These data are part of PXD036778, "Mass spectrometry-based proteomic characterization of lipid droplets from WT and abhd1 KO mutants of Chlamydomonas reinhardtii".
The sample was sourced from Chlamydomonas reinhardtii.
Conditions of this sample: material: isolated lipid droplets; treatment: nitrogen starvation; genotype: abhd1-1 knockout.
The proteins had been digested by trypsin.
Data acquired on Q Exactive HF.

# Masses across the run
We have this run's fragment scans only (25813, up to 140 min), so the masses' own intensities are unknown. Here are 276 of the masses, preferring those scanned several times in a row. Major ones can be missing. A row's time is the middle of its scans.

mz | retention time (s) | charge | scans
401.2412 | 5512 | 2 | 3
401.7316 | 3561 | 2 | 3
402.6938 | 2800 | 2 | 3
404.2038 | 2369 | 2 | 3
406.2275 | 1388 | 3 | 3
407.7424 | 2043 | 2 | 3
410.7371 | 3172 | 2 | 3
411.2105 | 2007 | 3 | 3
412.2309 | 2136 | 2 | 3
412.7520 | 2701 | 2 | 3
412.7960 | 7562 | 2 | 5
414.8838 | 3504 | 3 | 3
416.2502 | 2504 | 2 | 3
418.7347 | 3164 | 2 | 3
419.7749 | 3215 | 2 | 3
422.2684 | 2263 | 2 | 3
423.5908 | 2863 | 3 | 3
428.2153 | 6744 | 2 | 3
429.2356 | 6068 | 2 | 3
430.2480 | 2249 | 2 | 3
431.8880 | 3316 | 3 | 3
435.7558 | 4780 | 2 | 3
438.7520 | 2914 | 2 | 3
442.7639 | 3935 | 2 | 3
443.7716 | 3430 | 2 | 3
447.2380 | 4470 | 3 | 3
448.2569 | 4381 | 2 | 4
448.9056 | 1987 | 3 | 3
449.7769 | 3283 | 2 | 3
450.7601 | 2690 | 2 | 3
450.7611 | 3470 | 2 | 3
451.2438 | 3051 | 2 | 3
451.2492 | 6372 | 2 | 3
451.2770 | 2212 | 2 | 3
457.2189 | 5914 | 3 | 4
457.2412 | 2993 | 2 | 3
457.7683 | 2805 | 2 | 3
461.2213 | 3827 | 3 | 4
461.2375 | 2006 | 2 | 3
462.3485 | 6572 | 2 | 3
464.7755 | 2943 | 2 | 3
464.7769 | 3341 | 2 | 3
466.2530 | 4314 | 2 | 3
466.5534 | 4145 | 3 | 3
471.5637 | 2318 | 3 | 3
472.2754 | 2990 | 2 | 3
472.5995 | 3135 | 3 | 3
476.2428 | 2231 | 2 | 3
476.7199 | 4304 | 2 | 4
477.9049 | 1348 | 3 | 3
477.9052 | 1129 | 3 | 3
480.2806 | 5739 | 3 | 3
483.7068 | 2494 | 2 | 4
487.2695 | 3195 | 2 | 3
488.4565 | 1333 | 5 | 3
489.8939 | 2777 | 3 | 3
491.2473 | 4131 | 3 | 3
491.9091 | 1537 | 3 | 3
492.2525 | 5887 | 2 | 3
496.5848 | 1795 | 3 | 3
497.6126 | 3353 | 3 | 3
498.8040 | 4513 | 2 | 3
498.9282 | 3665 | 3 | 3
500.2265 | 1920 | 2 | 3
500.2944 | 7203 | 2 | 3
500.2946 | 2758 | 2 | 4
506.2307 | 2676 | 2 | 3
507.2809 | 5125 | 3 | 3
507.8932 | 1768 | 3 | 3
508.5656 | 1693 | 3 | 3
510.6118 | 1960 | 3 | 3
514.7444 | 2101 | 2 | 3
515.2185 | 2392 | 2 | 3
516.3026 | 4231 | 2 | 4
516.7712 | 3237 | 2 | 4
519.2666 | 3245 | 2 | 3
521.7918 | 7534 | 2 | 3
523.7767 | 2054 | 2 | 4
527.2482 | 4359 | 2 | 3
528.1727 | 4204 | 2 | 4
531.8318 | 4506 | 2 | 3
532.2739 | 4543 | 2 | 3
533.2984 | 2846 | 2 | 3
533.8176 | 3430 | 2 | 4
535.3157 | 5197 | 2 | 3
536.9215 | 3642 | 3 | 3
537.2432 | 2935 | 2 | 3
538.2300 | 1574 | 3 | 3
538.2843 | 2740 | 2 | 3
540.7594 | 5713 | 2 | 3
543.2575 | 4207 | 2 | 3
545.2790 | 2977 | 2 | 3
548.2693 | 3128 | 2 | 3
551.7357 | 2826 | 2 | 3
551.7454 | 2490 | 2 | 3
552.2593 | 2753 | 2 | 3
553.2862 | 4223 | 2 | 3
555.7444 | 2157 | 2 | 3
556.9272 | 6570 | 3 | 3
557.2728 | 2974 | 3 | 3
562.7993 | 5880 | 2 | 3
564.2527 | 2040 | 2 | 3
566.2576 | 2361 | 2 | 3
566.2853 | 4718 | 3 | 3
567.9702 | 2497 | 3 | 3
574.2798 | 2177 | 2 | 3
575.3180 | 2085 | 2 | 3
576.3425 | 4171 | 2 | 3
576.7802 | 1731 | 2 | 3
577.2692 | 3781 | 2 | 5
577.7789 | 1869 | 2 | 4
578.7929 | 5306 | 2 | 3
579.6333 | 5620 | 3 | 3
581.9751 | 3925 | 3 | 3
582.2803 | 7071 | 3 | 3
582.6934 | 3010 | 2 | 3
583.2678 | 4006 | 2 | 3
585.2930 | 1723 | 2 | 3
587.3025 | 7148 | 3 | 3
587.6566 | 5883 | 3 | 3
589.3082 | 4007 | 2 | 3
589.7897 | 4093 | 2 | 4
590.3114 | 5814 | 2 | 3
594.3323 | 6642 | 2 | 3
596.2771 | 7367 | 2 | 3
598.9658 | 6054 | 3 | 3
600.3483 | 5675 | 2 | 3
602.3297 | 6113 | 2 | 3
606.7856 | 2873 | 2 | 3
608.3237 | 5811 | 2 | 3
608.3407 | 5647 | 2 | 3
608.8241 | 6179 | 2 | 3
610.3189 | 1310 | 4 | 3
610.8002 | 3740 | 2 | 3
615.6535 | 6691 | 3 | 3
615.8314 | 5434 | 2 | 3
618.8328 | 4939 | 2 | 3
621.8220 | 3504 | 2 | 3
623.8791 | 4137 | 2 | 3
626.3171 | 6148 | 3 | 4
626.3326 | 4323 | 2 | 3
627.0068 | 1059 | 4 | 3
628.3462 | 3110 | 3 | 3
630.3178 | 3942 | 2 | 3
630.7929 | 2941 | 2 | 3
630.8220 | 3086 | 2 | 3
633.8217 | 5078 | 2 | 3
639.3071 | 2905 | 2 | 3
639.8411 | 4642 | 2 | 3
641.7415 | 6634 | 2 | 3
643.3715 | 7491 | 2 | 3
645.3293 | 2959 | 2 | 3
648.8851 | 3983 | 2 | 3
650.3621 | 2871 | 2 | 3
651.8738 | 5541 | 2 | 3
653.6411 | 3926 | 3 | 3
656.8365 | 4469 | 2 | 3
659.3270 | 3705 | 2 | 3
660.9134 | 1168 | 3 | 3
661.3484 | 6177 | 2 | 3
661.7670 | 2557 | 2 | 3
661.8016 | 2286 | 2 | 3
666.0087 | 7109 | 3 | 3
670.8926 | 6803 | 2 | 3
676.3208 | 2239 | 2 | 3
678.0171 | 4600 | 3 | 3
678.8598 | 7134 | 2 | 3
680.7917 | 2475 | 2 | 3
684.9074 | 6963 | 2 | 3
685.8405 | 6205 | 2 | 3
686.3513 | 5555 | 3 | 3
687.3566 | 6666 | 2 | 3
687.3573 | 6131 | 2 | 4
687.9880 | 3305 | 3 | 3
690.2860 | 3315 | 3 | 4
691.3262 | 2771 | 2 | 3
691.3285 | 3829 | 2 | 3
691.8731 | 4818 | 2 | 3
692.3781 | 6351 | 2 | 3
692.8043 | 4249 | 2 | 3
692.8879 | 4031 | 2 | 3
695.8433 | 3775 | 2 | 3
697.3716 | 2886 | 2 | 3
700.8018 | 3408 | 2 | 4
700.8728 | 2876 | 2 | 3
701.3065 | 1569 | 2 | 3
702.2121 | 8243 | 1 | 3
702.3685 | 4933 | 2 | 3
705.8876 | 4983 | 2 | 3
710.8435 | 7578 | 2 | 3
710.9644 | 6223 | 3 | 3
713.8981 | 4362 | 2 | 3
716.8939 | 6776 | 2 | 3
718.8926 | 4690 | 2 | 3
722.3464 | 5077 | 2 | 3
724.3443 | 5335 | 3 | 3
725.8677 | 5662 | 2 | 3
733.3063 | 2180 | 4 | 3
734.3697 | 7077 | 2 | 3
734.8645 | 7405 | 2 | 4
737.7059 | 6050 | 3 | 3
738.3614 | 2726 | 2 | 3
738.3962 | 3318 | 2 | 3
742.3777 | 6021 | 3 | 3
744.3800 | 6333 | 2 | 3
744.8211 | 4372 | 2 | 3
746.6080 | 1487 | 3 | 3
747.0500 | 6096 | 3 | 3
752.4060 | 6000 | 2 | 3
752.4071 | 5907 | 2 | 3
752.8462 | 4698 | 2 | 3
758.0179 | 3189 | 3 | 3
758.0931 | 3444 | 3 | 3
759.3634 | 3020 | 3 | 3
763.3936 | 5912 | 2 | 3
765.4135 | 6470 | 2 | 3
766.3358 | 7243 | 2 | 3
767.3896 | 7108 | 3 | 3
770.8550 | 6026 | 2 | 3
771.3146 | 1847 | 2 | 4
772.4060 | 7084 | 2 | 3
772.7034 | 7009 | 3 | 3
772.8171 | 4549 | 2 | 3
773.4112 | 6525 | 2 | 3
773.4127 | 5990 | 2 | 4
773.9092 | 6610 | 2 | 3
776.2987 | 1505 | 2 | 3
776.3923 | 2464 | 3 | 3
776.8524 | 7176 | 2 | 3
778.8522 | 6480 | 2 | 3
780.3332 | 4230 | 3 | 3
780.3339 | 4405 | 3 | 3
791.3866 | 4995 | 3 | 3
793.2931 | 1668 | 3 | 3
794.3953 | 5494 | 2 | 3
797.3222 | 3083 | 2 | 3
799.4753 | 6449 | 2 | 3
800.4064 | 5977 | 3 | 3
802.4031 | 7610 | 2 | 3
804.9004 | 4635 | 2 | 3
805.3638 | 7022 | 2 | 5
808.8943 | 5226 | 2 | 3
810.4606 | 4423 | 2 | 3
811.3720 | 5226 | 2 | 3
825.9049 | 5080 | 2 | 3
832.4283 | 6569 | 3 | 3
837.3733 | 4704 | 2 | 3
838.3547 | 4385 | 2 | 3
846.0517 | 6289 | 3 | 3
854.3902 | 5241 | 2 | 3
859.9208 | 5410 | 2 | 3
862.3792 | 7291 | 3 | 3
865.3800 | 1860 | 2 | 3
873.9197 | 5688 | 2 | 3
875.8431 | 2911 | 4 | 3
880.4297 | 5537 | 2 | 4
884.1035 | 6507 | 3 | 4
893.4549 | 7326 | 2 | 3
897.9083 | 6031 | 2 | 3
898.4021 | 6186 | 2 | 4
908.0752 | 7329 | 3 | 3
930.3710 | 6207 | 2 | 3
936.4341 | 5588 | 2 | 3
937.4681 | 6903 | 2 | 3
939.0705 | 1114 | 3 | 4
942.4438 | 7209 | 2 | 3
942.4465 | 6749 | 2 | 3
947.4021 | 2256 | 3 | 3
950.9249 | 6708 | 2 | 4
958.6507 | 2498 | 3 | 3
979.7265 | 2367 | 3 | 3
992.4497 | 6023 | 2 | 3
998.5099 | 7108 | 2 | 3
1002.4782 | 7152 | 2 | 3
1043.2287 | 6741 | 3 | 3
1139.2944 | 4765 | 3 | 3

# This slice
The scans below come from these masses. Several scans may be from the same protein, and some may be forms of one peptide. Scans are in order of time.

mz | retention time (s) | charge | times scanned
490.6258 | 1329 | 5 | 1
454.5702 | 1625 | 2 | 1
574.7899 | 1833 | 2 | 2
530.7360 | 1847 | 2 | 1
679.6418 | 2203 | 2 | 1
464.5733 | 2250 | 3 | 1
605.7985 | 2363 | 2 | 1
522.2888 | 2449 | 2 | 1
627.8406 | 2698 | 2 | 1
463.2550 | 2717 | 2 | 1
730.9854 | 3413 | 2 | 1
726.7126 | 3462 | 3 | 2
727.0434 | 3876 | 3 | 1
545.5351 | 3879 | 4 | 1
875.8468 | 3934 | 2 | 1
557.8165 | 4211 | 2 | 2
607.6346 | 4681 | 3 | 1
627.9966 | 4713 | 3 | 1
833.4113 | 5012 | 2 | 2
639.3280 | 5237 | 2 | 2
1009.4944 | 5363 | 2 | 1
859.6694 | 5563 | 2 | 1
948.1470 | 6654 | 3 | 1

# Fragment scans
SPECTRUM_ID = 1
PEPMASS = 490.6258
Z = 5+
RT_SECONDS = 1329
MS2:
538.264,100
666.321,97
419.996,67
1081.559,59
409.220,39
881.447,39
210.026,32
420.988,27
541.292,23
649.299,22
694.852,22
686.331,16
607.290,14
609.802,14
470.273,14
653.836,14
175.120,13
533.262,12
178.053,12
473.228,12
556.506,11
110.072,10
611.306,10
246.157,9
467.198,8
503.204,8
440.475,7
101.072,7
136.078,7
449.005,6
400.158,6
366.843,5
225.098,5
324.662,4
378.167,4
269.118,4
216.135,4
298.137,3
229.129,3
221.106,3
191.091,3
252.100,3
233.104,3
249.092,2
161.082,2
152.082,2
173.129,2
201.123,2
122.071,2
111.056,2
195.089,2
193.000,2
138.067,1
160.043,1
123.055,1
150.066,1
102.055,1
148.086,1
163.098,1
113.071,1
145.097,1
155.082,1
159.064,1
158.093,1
Explained peaks: y1 at 175.12, y2 at 246.16, y3 at 409.22, y4 at 538.26, y5 at 666.32, y7 at 881.45, y9 at 1081.56, y9++ at 541.29, y1-NH3 at 158.09, y5-NH3 at 649.30, y5-H2O++ at 324.66, b2-H2O at 111.06, a2 at 101.07, a3 at 229.13, int(SL-CO) at 173.13, int(GH) at 195.09, int(SL) at 201.12, int(SK) at 216.14, int(SH) at 225.10, imm. E at 102.06, imm. H at 110.07, imm. Y at 136.08
Best candidate: AGQDGHM[+15.9949]NAVM[+15.9949]SHSLSKQEYAR (good)
Source protein: AB hydrolase-1 domain-containing protein (CHLRE_11g481250v5, A0A2K3D8Q3)

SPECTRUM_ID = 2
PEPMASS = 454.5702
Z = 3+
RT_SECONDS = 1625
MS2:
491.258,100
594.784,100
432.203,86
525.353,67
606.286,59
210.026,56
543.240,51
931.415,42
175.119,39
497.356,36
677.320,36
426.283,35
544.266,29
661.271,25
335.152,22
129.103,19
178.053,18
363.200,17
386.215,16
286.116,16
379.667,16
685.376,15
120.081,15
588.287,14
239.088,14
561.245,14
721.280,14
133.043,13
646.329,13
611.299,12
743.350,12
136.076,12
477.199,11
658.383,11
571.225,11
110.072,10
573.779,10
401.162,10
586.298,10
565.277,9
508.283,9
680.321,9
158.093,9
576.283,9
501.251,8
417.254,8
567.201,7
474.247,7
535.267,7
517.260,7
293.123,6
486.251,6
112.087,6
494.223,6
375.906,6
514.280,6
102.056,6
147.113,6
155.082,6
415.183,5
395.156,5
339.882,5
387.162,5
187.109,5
Explained peaks: y1 at 175.12, y3 at 363.20, y5 at 491.26, y6 at 606.29, y7 at 677.32, b4 at 426.28, b5 at 525.35, b6 at 685.38, y1-NH3 at 158.09, a5 at 497.36, imm. R-NH3 at 112.09, imm. C(cam) at 133.04
Best candidate: GRVLVC[+57.0215]ADGATSR (firm)
Source protein: FAD-binding domain-containing protein (CHLRE_16g690431v5, A8JAG1)

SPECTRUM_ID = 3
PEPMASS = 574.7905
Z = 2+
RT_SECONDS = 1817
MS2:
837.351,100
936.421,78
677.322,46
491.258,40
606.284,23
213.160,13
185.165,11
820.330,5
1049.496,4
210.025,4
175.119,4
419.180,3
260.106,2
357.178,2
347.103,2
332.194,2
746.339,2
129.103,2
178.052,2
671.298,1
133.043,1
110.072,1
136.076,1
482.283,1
Against scan 2, this peptide measures about 213.12 Da lighter. Shared peaks include scan 2's y1, y5, y6 and y7. Shifted by that mass: scan 2's b4 to 213.16 (b2 here).
Explained peaks: y1 at 175.12, y5 at 491.26, y6 at 606.28, y7 at 677.32, y8 at 837.35, y8++ at 419.18, y9 at 936.42, y10 at 1049.50, b2 at 213.16, y8-NH3 at 820.33, a2 at 185.17, int(VC[+57.0215]) at 260.11, int(C[+57.0215]AD) at 347.10, imm. C(cam) at 133.04
Best candidate: VLVC[+57.0215]ADGATSR (firm)
Source protein: FAD-binding domain-containing protein (CHLRE_16g690431v5, A8JAG1)

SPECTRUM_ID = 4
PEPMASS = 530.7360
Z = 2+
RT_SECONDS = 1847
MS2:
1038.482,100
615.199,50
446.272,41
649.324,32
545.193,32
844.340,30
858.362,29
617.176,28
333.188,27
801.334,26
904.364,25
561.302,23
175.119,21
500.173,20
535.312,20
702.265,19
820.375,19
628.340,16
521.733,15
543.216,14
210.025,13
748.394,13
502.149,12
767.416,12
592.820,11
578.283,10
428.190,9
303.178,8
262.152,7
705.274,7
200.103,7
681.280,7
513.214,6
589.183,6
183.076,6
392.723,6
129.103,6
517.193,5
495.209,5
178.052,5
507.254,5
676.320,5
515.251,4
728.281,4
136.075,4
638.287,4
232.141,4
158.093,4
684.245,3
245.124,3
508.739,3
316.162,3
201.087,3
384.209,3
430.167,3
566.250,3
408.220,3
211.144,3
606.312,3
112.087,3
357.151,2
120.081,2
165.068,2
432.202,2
Explained peaks: y1 at 175.12, y2 at 262.15, y3 at 333.19, y4 at 446.27, y5 at 561.30, y8++ at 495.21, b2 at 200.10, b4 at 500.17, b5 at 615.20, b6 at 728.28, y1-NH3 at 158.09, y2-NH3 at 245.12, y3-NH3 at 316.16, y6-NH3 at 681.28, y7-NH3 at 844.34, b2-NH3 at 183.08, precursor-H2O++ at 521.73, imm. R-NH3 at 112.09, imm. Y at 136.08
Best candidate: AQYDDIASR with a sodium ion in place of a proton (+21.982 Da) (unlocalised) (good)

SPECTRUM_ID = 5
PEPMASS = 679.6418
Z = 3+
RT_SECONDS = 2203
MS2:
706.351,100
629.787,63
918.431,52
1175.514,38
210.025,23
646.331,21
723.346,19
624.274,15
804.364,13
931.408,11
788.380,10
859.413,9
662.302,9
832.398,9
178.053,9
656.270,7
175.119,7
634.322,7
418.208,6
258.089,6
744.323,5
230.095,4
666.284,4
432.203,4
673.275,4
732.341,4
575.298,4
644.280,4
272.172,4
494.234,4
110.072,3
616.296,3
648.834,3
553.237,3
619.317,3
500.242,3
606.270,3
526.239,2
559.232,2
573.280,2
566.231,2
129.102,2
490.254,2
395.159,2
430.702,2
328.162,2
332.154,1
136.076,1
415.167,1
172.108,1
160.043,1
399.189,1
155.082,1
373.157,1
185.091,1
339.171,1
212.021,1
Explained peaks: y1 at 175.12, y6 at 706.35, y8 at 918.43, y10 at 1175.51, b6 at 553.24, b7 at 624.27, b8 at 723.35, b9++ at 430.70, int(PC[+57.0215]-CO) at 230.10, int(PC[+57.0215]) at 258.09, imm. H at 110.07, imm. Y at 136.08
Best candidate: GATHADAVHPC[+57.0215]PDPAAYER as its M+2 isotope (good)
Source protein: AB hydrolase-1 domain-containing protein (CHLRE_11g481250v5, A0A2K3D8Q3)

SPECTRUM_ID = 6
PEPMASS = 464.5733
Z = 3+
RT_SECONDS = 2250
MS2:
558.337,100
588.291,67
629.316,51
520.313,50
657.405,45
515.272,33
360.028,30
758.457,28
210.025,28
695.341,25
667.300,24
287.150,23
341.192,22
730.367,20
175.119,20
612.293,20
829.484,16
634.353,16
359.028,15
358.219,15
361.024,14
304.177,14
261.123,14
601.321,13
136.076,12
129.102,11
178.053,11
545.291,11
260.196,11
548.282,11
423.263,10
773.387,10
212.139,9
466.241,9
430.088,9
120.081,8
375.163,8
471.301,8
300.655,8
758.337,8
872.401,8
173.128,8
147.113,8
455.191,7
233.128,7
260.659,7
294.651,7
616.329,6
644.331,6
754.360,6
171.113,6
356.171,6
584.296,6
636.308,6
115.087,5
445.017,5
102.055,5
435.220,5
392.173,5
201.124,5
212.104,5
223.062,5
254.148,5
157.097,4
Explained peaks: y1 at 147.11, y2 at 260.20, y3 at 423.26, y4 at 520.31, y4++ at 260.66, y5 at 634.35, b2 at 304.18, b4 at 515.27, b5 at 629.32, b7 at 872.40, y1-H2O at 129.10, b2-NH3 at 287.15, b5-NH3 at 612.29, a5 at 601.32, int(NPY) at 375.16, int(PNNE) at 455.19, imm. E at 102.06, imm. F at 120.08, imm. Y at 136.08
Best candidate: FRPNNENPYLK (firm)
Source protein: Uncharacterized protein (CHLRE_12g523950v5, A0A2K3D4B8)

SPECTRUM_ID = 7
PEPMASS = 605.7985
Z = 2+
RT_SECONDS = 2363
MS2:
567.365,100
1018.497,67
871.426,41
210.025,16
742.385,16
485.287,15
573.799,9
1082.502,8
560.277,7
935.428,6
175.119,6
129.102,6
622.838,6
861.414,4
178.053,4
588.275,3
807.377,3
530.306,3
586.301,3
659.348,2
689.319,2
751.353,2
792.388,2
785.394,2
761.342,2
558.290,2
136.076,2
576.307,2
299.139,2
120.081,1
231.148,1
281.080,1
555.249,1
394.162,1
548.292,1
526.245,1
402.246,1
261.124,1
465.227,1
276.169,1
Explained peaks: y1 at 175.12, y2 at 276.17, y5 at 558.29, y9 at 1082.50, b7 at 807.38, b8 at 935.43, y7-CH4SO at 742.39, y9-CH4SO at 1018.50, precursor-CH4SO++ at 573.80, imm. F at 120.08
Best candidate: KEFTM[+15.9949]PGQTR (good)
Source protein: Uncharacterized protein (CHLRE_08g375850v5, A0A2K3DHN5)

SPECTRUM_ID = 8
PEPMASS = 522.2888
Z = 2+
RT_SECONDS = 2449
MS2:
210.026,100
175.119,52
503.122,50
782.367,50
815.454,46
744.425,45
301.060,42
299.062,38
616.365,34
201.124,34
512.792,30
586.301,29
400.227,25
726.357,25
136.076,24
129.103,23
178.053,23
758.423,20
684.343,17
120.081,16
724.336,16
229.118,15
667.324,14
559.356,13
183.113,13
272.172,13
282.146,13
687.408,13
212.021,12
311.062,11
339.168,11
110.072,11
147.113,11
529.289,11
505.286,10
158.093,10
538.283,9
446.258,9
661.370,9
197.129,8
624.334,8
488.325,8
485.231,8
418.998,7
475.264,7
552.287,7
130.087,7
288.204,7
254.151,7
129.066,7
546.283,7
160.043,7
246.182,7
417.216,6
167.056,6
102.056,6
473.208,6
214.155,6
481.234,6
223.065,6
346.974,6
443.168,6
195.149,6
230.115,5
Explained peaks: y1 at 147.11, y2 at 246.18, y4 at 446.26, y5 at 559.36, y6 at 616.37, y7 at 687.41, y8 at 744.43, y9 at 815.45, b2 at 229.12, b6 at 485.23, y1-H2O at 129.10, y1-NH3 at 130.09, b3-H2O at 282.15, b4-H2O at 339.17, a1 at 102.06, a2 at 201.12
Best candidate: EVAGAGLAEVK (firm)
Source protein: Uncharacterized protein (CHLRE_02g117950v5, A8JGT8)

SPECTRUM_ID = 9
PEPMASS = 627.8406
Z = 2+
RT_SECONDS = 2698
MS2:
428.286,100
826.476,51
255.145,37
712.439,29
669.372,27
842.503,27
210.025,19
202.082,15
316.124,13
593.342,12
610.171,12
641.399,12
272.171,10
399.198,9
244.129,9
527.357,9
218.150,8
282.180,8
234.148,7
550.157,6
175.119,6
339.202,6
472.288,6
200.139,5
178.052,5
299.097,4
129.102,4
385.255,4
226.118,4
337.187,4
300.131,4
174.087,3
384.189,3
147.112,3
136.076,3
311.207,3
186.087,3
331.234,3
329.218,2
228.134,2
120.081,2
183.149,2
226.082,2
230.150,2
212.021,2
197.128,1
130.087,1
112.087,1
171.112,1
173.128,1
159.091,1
Explained peaks: y1 at 147.11, y2 at 218.15, y3 at 331.23, y4 at 428.29, y5 at 527.36, y6 at 641.40, y7 at 712.44, y8 at 826.48, b2 at 202.08, b3 at 316.12, y1-H2O at 129.10, y1-NH3 at 130.09, y2-H2O at 200.14, b3-NH3 at 299.10, a2 at 174.09, int(NA) at 186.09, int(VP) at 197.13, int(NI) at 228.13, int(PLA) at 282.18, int(NAN) at 300.13, int(NANV) at 399.20
Best candidate: NSNINANVPLAK (firm)
Source protein: Golgi apparatus protein 1 (CHLRE_12g512000v5, A0A2K3D2H8)

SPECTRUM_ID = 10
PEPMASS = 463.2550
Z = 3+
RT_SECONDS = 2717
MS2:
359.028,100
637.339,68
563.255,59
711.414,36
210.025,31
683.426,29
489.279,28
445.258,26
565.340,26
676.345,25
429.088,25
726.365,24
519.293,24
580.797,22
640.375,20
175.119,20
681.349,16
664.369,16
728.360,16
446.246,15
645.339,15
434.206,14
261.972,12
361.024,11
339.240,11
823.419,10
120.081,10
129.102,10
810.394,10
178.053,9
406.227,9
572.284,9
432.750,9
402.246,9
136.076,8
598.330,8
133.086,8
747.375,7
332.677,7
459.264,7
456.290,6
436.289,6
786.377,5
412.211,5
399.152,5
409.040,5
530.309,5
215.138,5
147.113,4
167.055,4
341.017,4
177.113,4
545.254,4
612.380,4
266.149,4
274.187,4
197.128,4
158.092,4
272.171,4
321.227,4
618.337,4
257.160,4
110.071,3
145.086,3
Explained peaks: y1 at 175.12, y2 at 274.19, y4 at 563.26, y5 at 676.35, y6 at 747.38, y9++ at 580.80, y10++ at 637.34, b5 at 640.38, b6 at 711.41, y1-NH3 at 158.09, y2-NH3 at 257.16, y4-H2O at 545.25, y9-NH3++ at 572.28, a5 at 612.38
Best candidate: ILREQALEC[+57.0215]VR as its M+1 isotope (good)
Source protein: Putative NADH:ubiquinone oxidoreductase 17.8 kDa subunit (CHLRE_12g555150v5, Q6V505)

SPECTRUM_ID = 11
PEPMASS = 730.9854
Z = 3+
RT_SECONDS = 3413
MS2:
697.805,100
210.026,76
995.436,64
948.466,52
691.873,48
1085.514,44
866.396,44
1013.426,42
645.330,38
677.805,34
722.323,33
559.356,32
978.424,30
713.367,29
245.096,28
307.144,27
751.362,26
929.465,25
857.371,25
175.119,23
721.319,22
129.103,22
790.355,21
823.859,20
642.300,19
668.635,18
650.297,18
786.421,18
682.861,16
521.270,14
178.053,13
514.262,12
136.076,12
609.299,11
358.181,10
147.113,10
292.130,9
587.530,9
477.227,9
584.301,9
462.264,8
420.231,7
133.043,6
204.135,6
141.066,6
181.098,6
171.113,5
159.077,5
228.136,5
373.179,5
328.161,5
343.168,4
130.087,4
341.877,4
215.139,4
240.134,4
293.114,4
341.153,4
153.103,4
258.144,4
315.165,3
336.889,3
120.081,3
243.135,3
Explained peaks: y1 at 147.11, y2 at 307.14, y3 at 420.23, y4 at 521.27, y6 at 751.36, y7 at 866.40, y8 at 995.44, y11++ at 677.81, y13++ at 823.86, y16+++ at 668.64, y1-H2O at 129.10, y1-NH3 at 130.09, y8-NH3 at 978.42, b17-H2O++ at 1013.43, a2 at 159.08, int(PM[+15.9949]L) at 358.18, imm. C(cam) at 133.04, imm. Y at 136.08
Best candidate: ADPM[+15.9949]LYEAC[+57.0215]KEDTETLC[+57.0215]K as its M+1 isotope (firm)
Source protein: Golgi apparatus protein 1 (CHLRE_12g512000v5, A0A2K3D2H8)

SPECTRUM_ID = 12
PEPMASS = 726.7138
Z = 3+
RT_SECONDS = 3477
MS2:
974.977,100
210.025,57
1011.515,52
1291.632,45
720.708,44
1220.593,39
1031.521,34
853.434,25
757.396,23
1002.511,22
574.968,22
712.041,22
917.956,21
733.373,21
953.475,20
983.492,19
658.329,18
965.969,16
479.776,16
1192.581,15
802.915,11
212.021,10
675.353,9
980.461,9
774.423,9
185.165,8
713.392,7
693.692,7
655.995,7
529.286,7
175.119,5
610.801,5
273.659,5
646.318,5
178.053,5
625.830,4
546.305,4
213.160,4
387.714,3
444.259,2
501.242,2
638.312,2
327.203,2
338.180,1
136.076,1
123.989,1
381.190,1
Explained peaks: y1 at 175.12, y4++ at 273.66, y5 at 675.35, y5++ at 338.18, y6 at 774.42, y6++ at 387.71, y7++ at 444.26, y8++ at 479.78, y10++ at 625.83, y12++ at 733.37, y16++ at 983.49, y16+++ at 656.00, y17+++ at 693.69, b2 at 213.16, b3 at 327.20, b6 at 713.39, b10 at 1220.59, b10++ at 610.80, b11 at 1291.63, b11++ at 646.32, b17++ at 1002.51, y4-NH3 at 529.29, y5-NH3 at 658.33, y6-NH3 at 757.40, y13-NH3++ at 802.92, y14-NH3++ at 853.43, y15-NH3++ at 917.96, y16-NH3++ at 974.98, y17-NH3++ at 1031.52, a2 at 185.17, precursor-H2O+++ at 720.71, int(NETR) at 501.24, imm. Y at 136.08
Best candidate: VLNETRSQYEALVETNRR (firm)

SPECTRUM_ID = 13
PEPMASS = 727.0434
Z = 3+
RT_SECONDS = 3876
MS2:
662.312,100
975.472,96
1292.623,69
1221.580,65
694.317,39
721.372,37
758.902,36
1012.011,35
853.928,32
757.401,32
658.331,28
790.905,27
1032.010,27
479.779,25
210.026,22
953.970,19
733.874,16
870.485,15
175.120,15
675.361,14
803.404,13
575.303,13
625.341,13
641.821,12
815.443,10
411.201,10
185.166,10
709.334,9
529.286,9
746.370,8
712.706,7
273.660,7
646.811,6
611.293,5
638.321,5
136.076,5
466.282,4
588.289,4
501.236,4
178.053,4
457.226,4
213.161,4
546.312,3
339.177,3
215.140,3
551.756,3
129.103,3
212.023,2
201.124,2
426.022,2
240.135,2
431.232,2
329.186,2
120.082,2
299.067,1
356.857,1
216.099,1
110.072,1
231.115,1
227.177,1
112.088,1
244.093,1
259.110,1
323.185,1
Explained peaks: y1 at 175.12, y4 at 546.31, y4++ at 273.66, y5 at 675.36, y8++ at 479.78, y12++ at 733.87, b2 at 213.16, b10 at 1221.58, b10++ at 611.29, b11 at 1292.62, b11++ at 646.81, y4-NH3 at 529.29, y5-NH3 at 658.33, y6-NH3 at 757.40, y7-NH3 at 870.49, y13-NH3++ at 803.40, y14-NH3++ at 853.93, y16-NH3++ at 975.47, y17-NH3++ at 1032.01, a2 at 185.17, precursor-NH3+++ at 721.37, int(TN) at 216.10, int(NE) at 244.09, imm. R-NH3 at 112.09, imm. Y at 136.08
Best candidate: VLNETRSQ[+0.9840]YEALVETNRR (tentative); or VLN[+0.9840]ETRSQYEALVETNRR (speculative)

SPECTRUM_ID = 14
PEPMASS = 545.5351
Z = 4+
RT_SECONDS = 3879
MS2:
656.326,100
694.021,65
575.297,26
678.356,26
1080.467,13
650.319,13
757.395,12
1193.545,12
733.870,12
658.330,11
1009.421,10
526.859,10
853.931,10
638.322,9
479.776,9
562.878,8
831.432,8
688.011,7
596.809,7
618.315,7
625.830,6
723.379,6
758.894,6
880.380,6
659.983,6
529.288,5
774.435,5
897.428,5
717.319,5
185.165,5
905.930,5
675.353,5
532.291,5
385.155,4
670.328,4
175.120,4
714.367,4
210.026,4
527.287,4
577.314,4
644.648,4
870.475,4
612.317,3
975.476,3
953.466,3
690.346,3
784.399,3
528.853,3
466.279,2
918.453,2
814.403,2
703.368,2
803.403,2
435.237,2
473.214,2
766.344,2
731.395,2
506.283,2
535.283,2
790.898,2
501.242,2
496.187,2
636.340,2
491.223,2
Compared with scan 12, the neutral mass is about 0.99 Da heavier. Recurring here: that scan's y1, y5, y8++ and y10++. Shifted by that mass, divided by the ion's charge: scan 12's y12++ to 733.87, y16+++ to 656.33, y17+++ to 694.02.
Explained peaks: y1 at 175.12, y5 at 675.35, y8++ at 479.78, y10++ at 625.83, y11++ at 690.35, y12++ at 733.87, y14+++ at 575.30, y15+++ at 618.32, y16+++ at 656.33, y17+++ at 694.02, y4-NH3 at 529.29, y5-NH3 at 658.33, y6-NH3 at 757.40, y7-NH3 at 870.48, y13-NH3++ at 803.40, y14-NH3++ at 853.93, y15-NH3++ at 918.45, y16-NH3++ at 975.48, a2 at 185.17, int(NETR) at 501.24
Best candidate: VLNETRSQ[+0.9840]YEALVETNRR (tentative); or VLNETRSQYEALVETNRR as its M+1 isotope (speculative); or VLN[+0.9840]ETRSQYEALVETNRR (speculative)

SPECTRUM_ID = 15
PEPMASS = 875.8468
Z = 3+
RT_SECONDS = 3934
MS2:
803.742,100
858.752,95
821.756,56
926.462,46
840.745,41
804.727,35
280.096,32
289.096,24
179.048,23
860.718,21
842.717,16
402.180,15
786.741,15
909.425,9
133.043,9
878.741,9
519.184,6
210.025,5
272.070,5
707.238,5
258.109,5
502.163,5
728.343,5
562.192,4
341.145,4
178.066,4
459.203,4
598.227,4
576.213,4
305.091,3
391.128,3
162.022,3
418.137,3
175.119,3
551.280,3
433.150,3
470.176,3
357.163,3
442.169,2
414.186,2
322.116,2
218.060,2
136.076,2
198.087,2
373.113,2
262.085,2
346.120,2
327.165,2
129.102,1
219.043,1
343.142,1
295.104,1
Explained peaks: -
Best candidate: no peptide assigned

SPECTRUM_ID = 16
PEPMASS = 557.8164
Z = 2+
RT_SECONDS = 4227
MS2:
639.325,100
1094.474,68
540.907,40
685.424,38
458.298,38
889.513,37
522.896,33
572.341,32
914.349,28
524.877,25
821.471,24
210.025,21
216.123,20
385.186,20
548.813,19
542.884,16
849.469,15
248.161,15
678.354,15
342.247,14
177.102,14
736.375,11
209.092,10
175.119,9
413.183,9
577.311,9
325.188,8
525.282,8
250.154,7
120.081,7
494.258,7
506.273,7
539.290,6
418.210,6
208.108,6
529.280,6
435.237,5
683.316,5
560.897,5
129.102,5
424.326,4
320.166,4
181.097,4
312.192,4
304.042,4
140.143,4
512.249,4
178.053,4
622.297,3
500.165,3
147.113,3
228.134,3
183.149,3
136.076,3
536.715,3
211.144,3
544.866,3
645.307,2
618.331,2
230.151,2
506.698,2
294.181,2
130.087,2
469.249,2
Explained peaks: y1 at 147.11, y2 at 248.16, y4 at 458.30, y5 at 572.34, y6 at 685.42, y8 at 889.51, y1-H2O at 129.10, y1-NH3 at 130.09, y2-H2O at 230.15, b2-H2O at 208.11, b2-NH3 at 209.09, b4-NH3 at 413.18, b5-H2O at 525.28, b6-H2O at 639.33, b7-H2O at 736.38, b8-H2O at 849.47, precursor-H2O++ at 548.81, int(PI-CO) at 183.15, int(PI) at 211.14, int(IN) at 228.13, int(PIT-H2O) at 294.18, int(PIT) at 312.19, int(INP) at 325.19, int(PGFIN) at 529.28, imm. F at 120.08
Best candidate: QPGFINPITK (firm)
Source protein: Adenine/guanine permease AZG1 (CHLRE_06g260700v5, A0A2K3DMN4)

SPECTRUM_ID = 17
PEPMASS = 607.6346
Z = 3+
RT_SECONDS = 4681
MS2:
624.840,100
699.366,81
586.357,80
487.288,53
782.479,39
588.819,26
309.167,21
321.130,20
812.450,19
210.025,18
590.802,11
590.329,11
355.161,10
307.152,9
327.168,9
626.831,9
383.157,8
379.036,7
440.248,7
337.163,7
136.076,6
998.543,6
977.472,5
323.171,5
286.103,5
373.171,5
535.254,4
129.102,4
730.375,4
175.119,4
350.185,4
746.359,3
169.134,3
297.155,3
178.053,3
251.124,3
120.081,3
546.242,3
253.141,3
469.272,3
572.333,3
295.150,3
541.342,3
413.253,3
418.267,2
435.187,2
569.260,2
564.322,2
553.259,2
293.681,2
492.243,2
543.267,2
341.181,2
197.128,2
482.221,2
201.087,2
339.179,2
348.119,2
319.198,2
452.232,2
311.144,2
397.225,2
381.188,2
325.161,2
Explained peaks: y4 at 418.27, y6 at 586.36, y6++ at 293.68, y8 at 782.48, y1-H2O at 129.10, b3-H2O at 286.10, int(PASA) at 327.17, int(GVDT) at 373.17, int(YGVD) at 435.19, int(PASAL) at 440.25, imm. Y at 136.08
Best candidate: SSEAEYGVDTPVPASALK (tentative)
Source protein: Mitochondrial NADH:ubiquinone oxidoreductase 23 kDa subunit (CHLRE_14g617826v5, Q6QAY4), if the peptide is right

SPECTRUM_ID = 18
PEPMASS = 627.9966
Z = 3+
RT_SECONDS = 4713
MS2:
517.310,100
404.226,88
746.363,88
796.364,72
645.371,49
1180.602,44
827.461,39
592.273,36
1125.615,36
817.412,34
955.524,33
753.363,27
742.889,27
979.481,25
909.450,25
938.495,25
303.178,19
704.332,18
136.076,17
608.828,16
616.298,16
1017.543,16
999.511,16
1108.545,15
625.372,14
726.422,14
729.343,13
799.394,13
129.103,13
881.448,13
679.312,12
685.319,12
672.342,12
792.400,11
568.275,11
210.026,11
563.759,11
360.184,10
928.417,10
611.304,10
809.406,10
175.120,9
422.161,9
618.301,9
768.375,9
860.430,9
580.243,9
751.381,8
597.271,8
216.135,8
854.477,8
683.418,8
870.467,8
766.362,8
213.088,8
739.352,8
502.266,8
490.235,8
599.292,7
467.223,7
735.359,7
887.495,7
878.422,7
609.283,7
Explained peaks: y5 at 625.37, y6 at 726.42, y7 at 827.46, y8 at 955.52, y10 at 1125.62, y13++ at 742.89, y1-H2O at 129.10, y8-NH3 at 938.50, b6-H2O at 592.27, b7-H2O at 739.35, b8-H2O at 796.36, b9-H2O at 909.45, b14-H2O++ at 753.36, int(THEV) at 467.22
Best candidate: QPATPDFGLQTTHEVIK (good)
Source protein: Uncharacterized protein (CHLRE_16g657350v5, A8J8I4)

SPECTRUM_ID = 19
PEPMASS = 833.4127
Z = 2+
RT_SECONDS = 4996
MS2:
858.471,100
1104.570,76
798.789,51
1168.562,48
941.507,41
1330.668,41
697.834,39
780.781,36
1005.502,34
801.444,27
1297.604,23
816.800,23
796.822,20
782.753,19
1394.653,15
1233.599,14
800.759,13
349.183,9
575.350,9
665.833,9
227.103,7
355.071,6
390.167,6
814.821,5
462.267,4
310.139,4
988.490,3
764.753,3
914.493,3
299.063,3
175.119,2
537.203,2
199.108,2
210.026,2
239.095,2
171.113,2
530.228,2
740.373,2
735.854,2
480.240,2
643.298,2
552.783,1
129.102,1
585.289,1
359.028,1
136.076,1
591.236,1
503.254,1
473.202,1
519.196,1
Explained peaks: y1 at 175.12, y3 at 349.18, y4 at 462.27, y5 at 575.35, y7 at 801.44, y8 at 858.47, y9 at 1005.50, y9++ at 503.25, y10 at 1168.56, y11 at 1297.60, y12 at 1394.65, y12++ at 697.83, b2 at 171.11, y9-CH4SO at 941.51, y10-CH4SO at 1104.57, y12-CH4SO at 1330.67, y12-CH4SO++ at 665.83, b5-H2O at 480.24, b6-H2O at 643.30, int(TP) at 199.11, int(PE) at 227.10, int(PEY) at 390.17, int(PEYM[+15.9949]) at 537.20, imm. Y at 136.08
Best candidate: IGTPEYM[+15.9949]GPELISSR (firm)
Source protein: Uncharacterized protein (CHLRE_16g657350v5, A8J8I4)

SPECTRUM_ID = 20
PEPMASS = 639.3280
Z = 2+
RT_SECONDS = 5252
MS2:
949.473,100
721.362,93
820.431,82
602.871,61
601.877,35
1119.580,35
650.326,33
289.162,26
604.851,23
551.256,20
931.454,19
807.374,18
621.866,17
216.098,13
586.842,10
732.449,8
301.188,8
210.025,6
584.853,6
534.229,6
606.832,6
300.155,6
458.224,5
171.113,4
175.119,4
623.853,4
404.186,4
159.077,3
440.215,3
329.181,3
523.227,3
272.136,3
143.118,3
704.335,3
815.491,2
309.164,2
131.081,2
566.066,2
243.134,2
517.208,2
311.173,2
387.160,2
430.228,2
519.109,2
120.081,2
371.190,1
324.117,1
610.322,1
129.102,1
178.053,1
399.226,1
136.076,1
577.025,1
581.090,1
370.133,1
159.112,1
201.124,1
Explained peaks: y1 at 175.12, y2 at 289.16, y3 at 404.19, y4 at 551.26, y5 at 650.33, y6 at 721.36, y7 at 820.43, y8 at 949.47, y10 at 1119.58, b2 at 159.08, b3 at 216.10, b4 at 329.18, b5 at 458.22, y2-NH3 at 272.14, y3-NH3 at 387.16, y4-NH3 at 534.23, y6-NH3 at 704.34, y8-H2O at 931.45, b4-H2O at 311.17, b5-H2O at 440.22, b7-H2O at 610.32, a2 at 131.08, a4 at 301.19, a5 at 430.23, int(GL-CO) at 143.12, int(GL) at 171.11, int(LE) at 243.13, int(GLE) at 300.16, int(AGLE) at 371.19, int(GLEV) at 399.23, imm. F at 120.08
Best candidate: SAGLEVAVFDNR (firm)
Source protein: AB hydrolase-1 domain-containing protein (CHLRE_11g481250v5, A0A2K3D8Q3)

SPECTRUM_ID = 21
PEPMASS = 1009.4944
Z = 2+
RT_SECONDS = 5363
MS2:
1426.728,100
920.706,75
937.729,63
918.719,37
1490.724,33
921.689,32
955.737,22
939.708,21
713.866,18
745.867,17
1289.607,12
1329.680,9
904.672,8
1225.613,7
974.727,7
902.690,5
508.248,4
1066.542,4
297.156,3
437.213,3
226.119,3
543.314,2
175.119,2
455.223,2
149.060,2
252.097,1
Explained peaks: y1 at 175.12, y10 at 1066.54, y14 at 1490.72, y14++ at 745.87, b3 at 226.12, b4 at 297.16, y13-CH4SO at 1329.68, y14-CH4SO at 1426.73, y14-CH4SO++ at 713.87, b7-H2O at 508.25
Best candidate: APGAAGTPPTEGGAIGIM[+15.9949]FER as its M+2 isotope (good)
Source protein: Adenine/guanine permease AZG1 (CHLRE_06g260700v5, A0A2K3DMN4)

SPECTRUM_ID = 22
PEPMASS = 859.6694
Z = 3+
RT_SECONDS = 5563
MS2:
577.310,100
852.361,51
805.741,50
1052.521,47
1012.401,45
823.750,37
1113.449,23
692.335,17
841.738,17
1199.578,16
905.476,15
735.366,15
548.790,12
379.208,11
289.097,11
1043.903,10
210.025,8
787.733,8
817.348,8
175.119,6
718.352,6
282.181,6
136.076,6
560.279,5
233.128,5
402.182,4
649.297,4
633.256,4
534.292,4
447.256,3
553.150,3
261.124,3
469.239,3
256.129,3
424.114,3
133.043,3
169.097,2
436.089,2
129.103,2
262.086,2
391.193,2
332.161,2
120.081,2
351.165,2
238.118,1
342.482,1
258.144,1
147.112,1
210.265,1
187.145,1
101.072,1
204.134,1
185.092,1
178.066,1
Explained peaks: -
Best candidate: unidentified

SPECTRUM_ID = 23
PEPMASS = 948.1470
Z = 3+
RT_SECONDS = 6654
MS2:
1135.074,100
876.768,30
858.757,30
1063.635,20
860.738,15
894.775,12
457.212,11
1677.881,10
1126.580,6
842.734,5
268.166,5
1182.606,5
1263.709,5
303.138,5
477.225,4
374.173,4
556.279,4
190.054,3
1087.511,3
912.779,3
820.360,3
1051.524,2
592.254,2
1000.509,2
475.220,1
Explained peaks: y5 at 477.23, y6 at 592.25, y8 at 820.36, y11 at 1087.51, y20++ at 1000.51, y23++ at 1135.07, b1 at 190.05, b2 at 303.14, b3 at 374.17, b4 at 475.22, y23-NH3++ at 1126.58, b4-H2O at 457.21, b5-H2O at 556.28, int(VPA) at 268.17
Best candidate: [+42.0106]-M[+15.9949]LATVPATASQGLNVSRPAVLDDGSDAK (good)
Source protein: AB hydrolase-1 domain-containing protein (CHLRE_11g481250v5, A0A2K3D8Q3)

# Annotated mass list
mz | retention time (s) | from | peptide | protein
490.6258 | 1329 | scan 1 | AGQDGHM[+15.9949]NAVM[+15.9949]SHSLSKQEYAR | AB hydrolase-1 domain-containing protein (A0A2K3D8Q3)
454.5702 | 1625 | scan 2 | GRVLVC[+57.0215]ADGATSR | FAD-binding domain-containing protein (A8JAG1)
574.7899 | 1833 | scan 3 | VLVC[+57.0215]ADGATSR | FAD-binding domain-containing protein (A8JAG1)
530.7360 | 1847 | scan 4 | AQYDDIASR plus a sodium ion in place of a proton (+21.982 Da), site not determined | -
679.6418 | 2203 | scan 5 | GATHADAVHPC[+57.0215]PDPAAYER as its M+2 isotope | AB hydrolase-1 domain-containing protein (A0A2K3D8Q3)
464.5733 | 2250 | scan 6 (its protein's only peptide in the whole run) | FRPNNENPYLK | Uncharacterized protein (A0A2K3D4B8) (rests on one peptide)
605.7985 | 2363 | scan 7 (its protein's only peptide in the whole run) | KEFTM[+15.9949]PGQTR | Uncharacterized protein (A0A2K3DHN5) (rests on one peptide)
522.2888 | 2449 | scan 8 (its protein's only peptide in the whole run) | EVAGAGLAEVK | Uncharacterized protein (A8JGT8) (rests on one peptide)
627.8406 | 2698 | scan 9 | NSNINANVPLAK | Golgi apparatus protein 1 (A0A2K3D2H8)
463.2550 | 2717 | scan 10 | ILREQALEC[+57.0215]VR as its M+1 isotope | Putative NADH:ubiquinone oxidoreductase 17.8 kDa subunit (Q6V505)
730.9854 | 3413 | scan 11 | ADPM[+15.9949]LYEAC[+57.0215]KEDTETLC[+57.0215]K as its M+1 isotope | Golgi apparatus protein 1 (A0A2K3D2H8)
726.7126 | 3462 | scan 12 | VLNETRSQYEALVETNRR | -
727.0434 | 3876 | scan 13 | VLNETRSQ[+0.9840]YEALVETNRR (only a guess) | -
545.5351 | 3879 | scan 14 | VLNETRSQ[+0.9840]YEALVETNRR (modification uncertain) | -
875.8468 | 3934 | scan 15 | no label | -
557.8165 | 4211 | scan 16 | QPGFINPITK | Adenine/guanine permease AZG1 (A0A2K3DMN4)
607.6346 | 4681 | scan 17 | SSEAEYGVDTPVPASALK (uncertain) | Mitochondrial NADH:ubiquinone oxidoreductase 23 kDa subunit (Q6QAY4), if the peptide is right
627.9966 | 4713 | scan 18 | QPATPDFGLQTTHEVIK | Uncharacterized protein (A8J8I4)
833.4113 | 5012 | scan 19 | IGTPEYM[+15.9949]GPELISSR | Uncharacterized protein (A8J8I4)
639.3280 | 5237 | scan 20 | SAGLEVAVFDNR | AB hydrolase-1 domain-containing protein (A0A2K3D8Q3)
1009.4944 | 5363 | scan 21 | APGAAGTPPTEGGAIGIM[+15.9949]FER as its M+2 isotope | Adenine/guanine permease AZG1 (A0A2K3DMN4)
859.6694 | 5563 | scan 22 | no label | -
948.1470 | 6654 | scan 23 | [+42.0106]-M[+15.9949]LATVPATASQGLNVSRPAVLDDGSDAK | AB hydrolase-1 domain-containing protein (A0A2K3D8Q3)

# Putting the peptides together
- Scans 1, 5, 20 and 23: 4 peptides of AB hydrolase-1 domain-containing protein (CHLRE_11g481250v5, A0A2K3D8Q3). These scans cover residues 1-28, 110-121, 263-284 and 351-369 of its 381 residues.
- Scans 2 and 3: 2 peptides of FAD-binding domain-containing protein (CHLRE_16g690431v5, A8JAG1). These scans cover residues 211-223 of its 494 residues.
- Scans 9 and 11: 2 peptides of Golgi apparatus protein 1 (CHLRE_12g512000v5, A0A2K3D2H8). These scans cover residues 315-326 and 381-398 of its 1094 residues.
- Scans 16 and 21: 2 peptides of Adenine/guanine permease AZG1 (CHLRE_06g260700v5, A0A2K3DMN4). These scans cover residues 6-26 and 409-418 of its 668 residues.
- Scans 18 and 19: 2 peptides of Uncharacterized protein (CHLRE_16g657350v5, A8J8I4). These scans cover residues 35-51 and 217-231 of its 416 residues.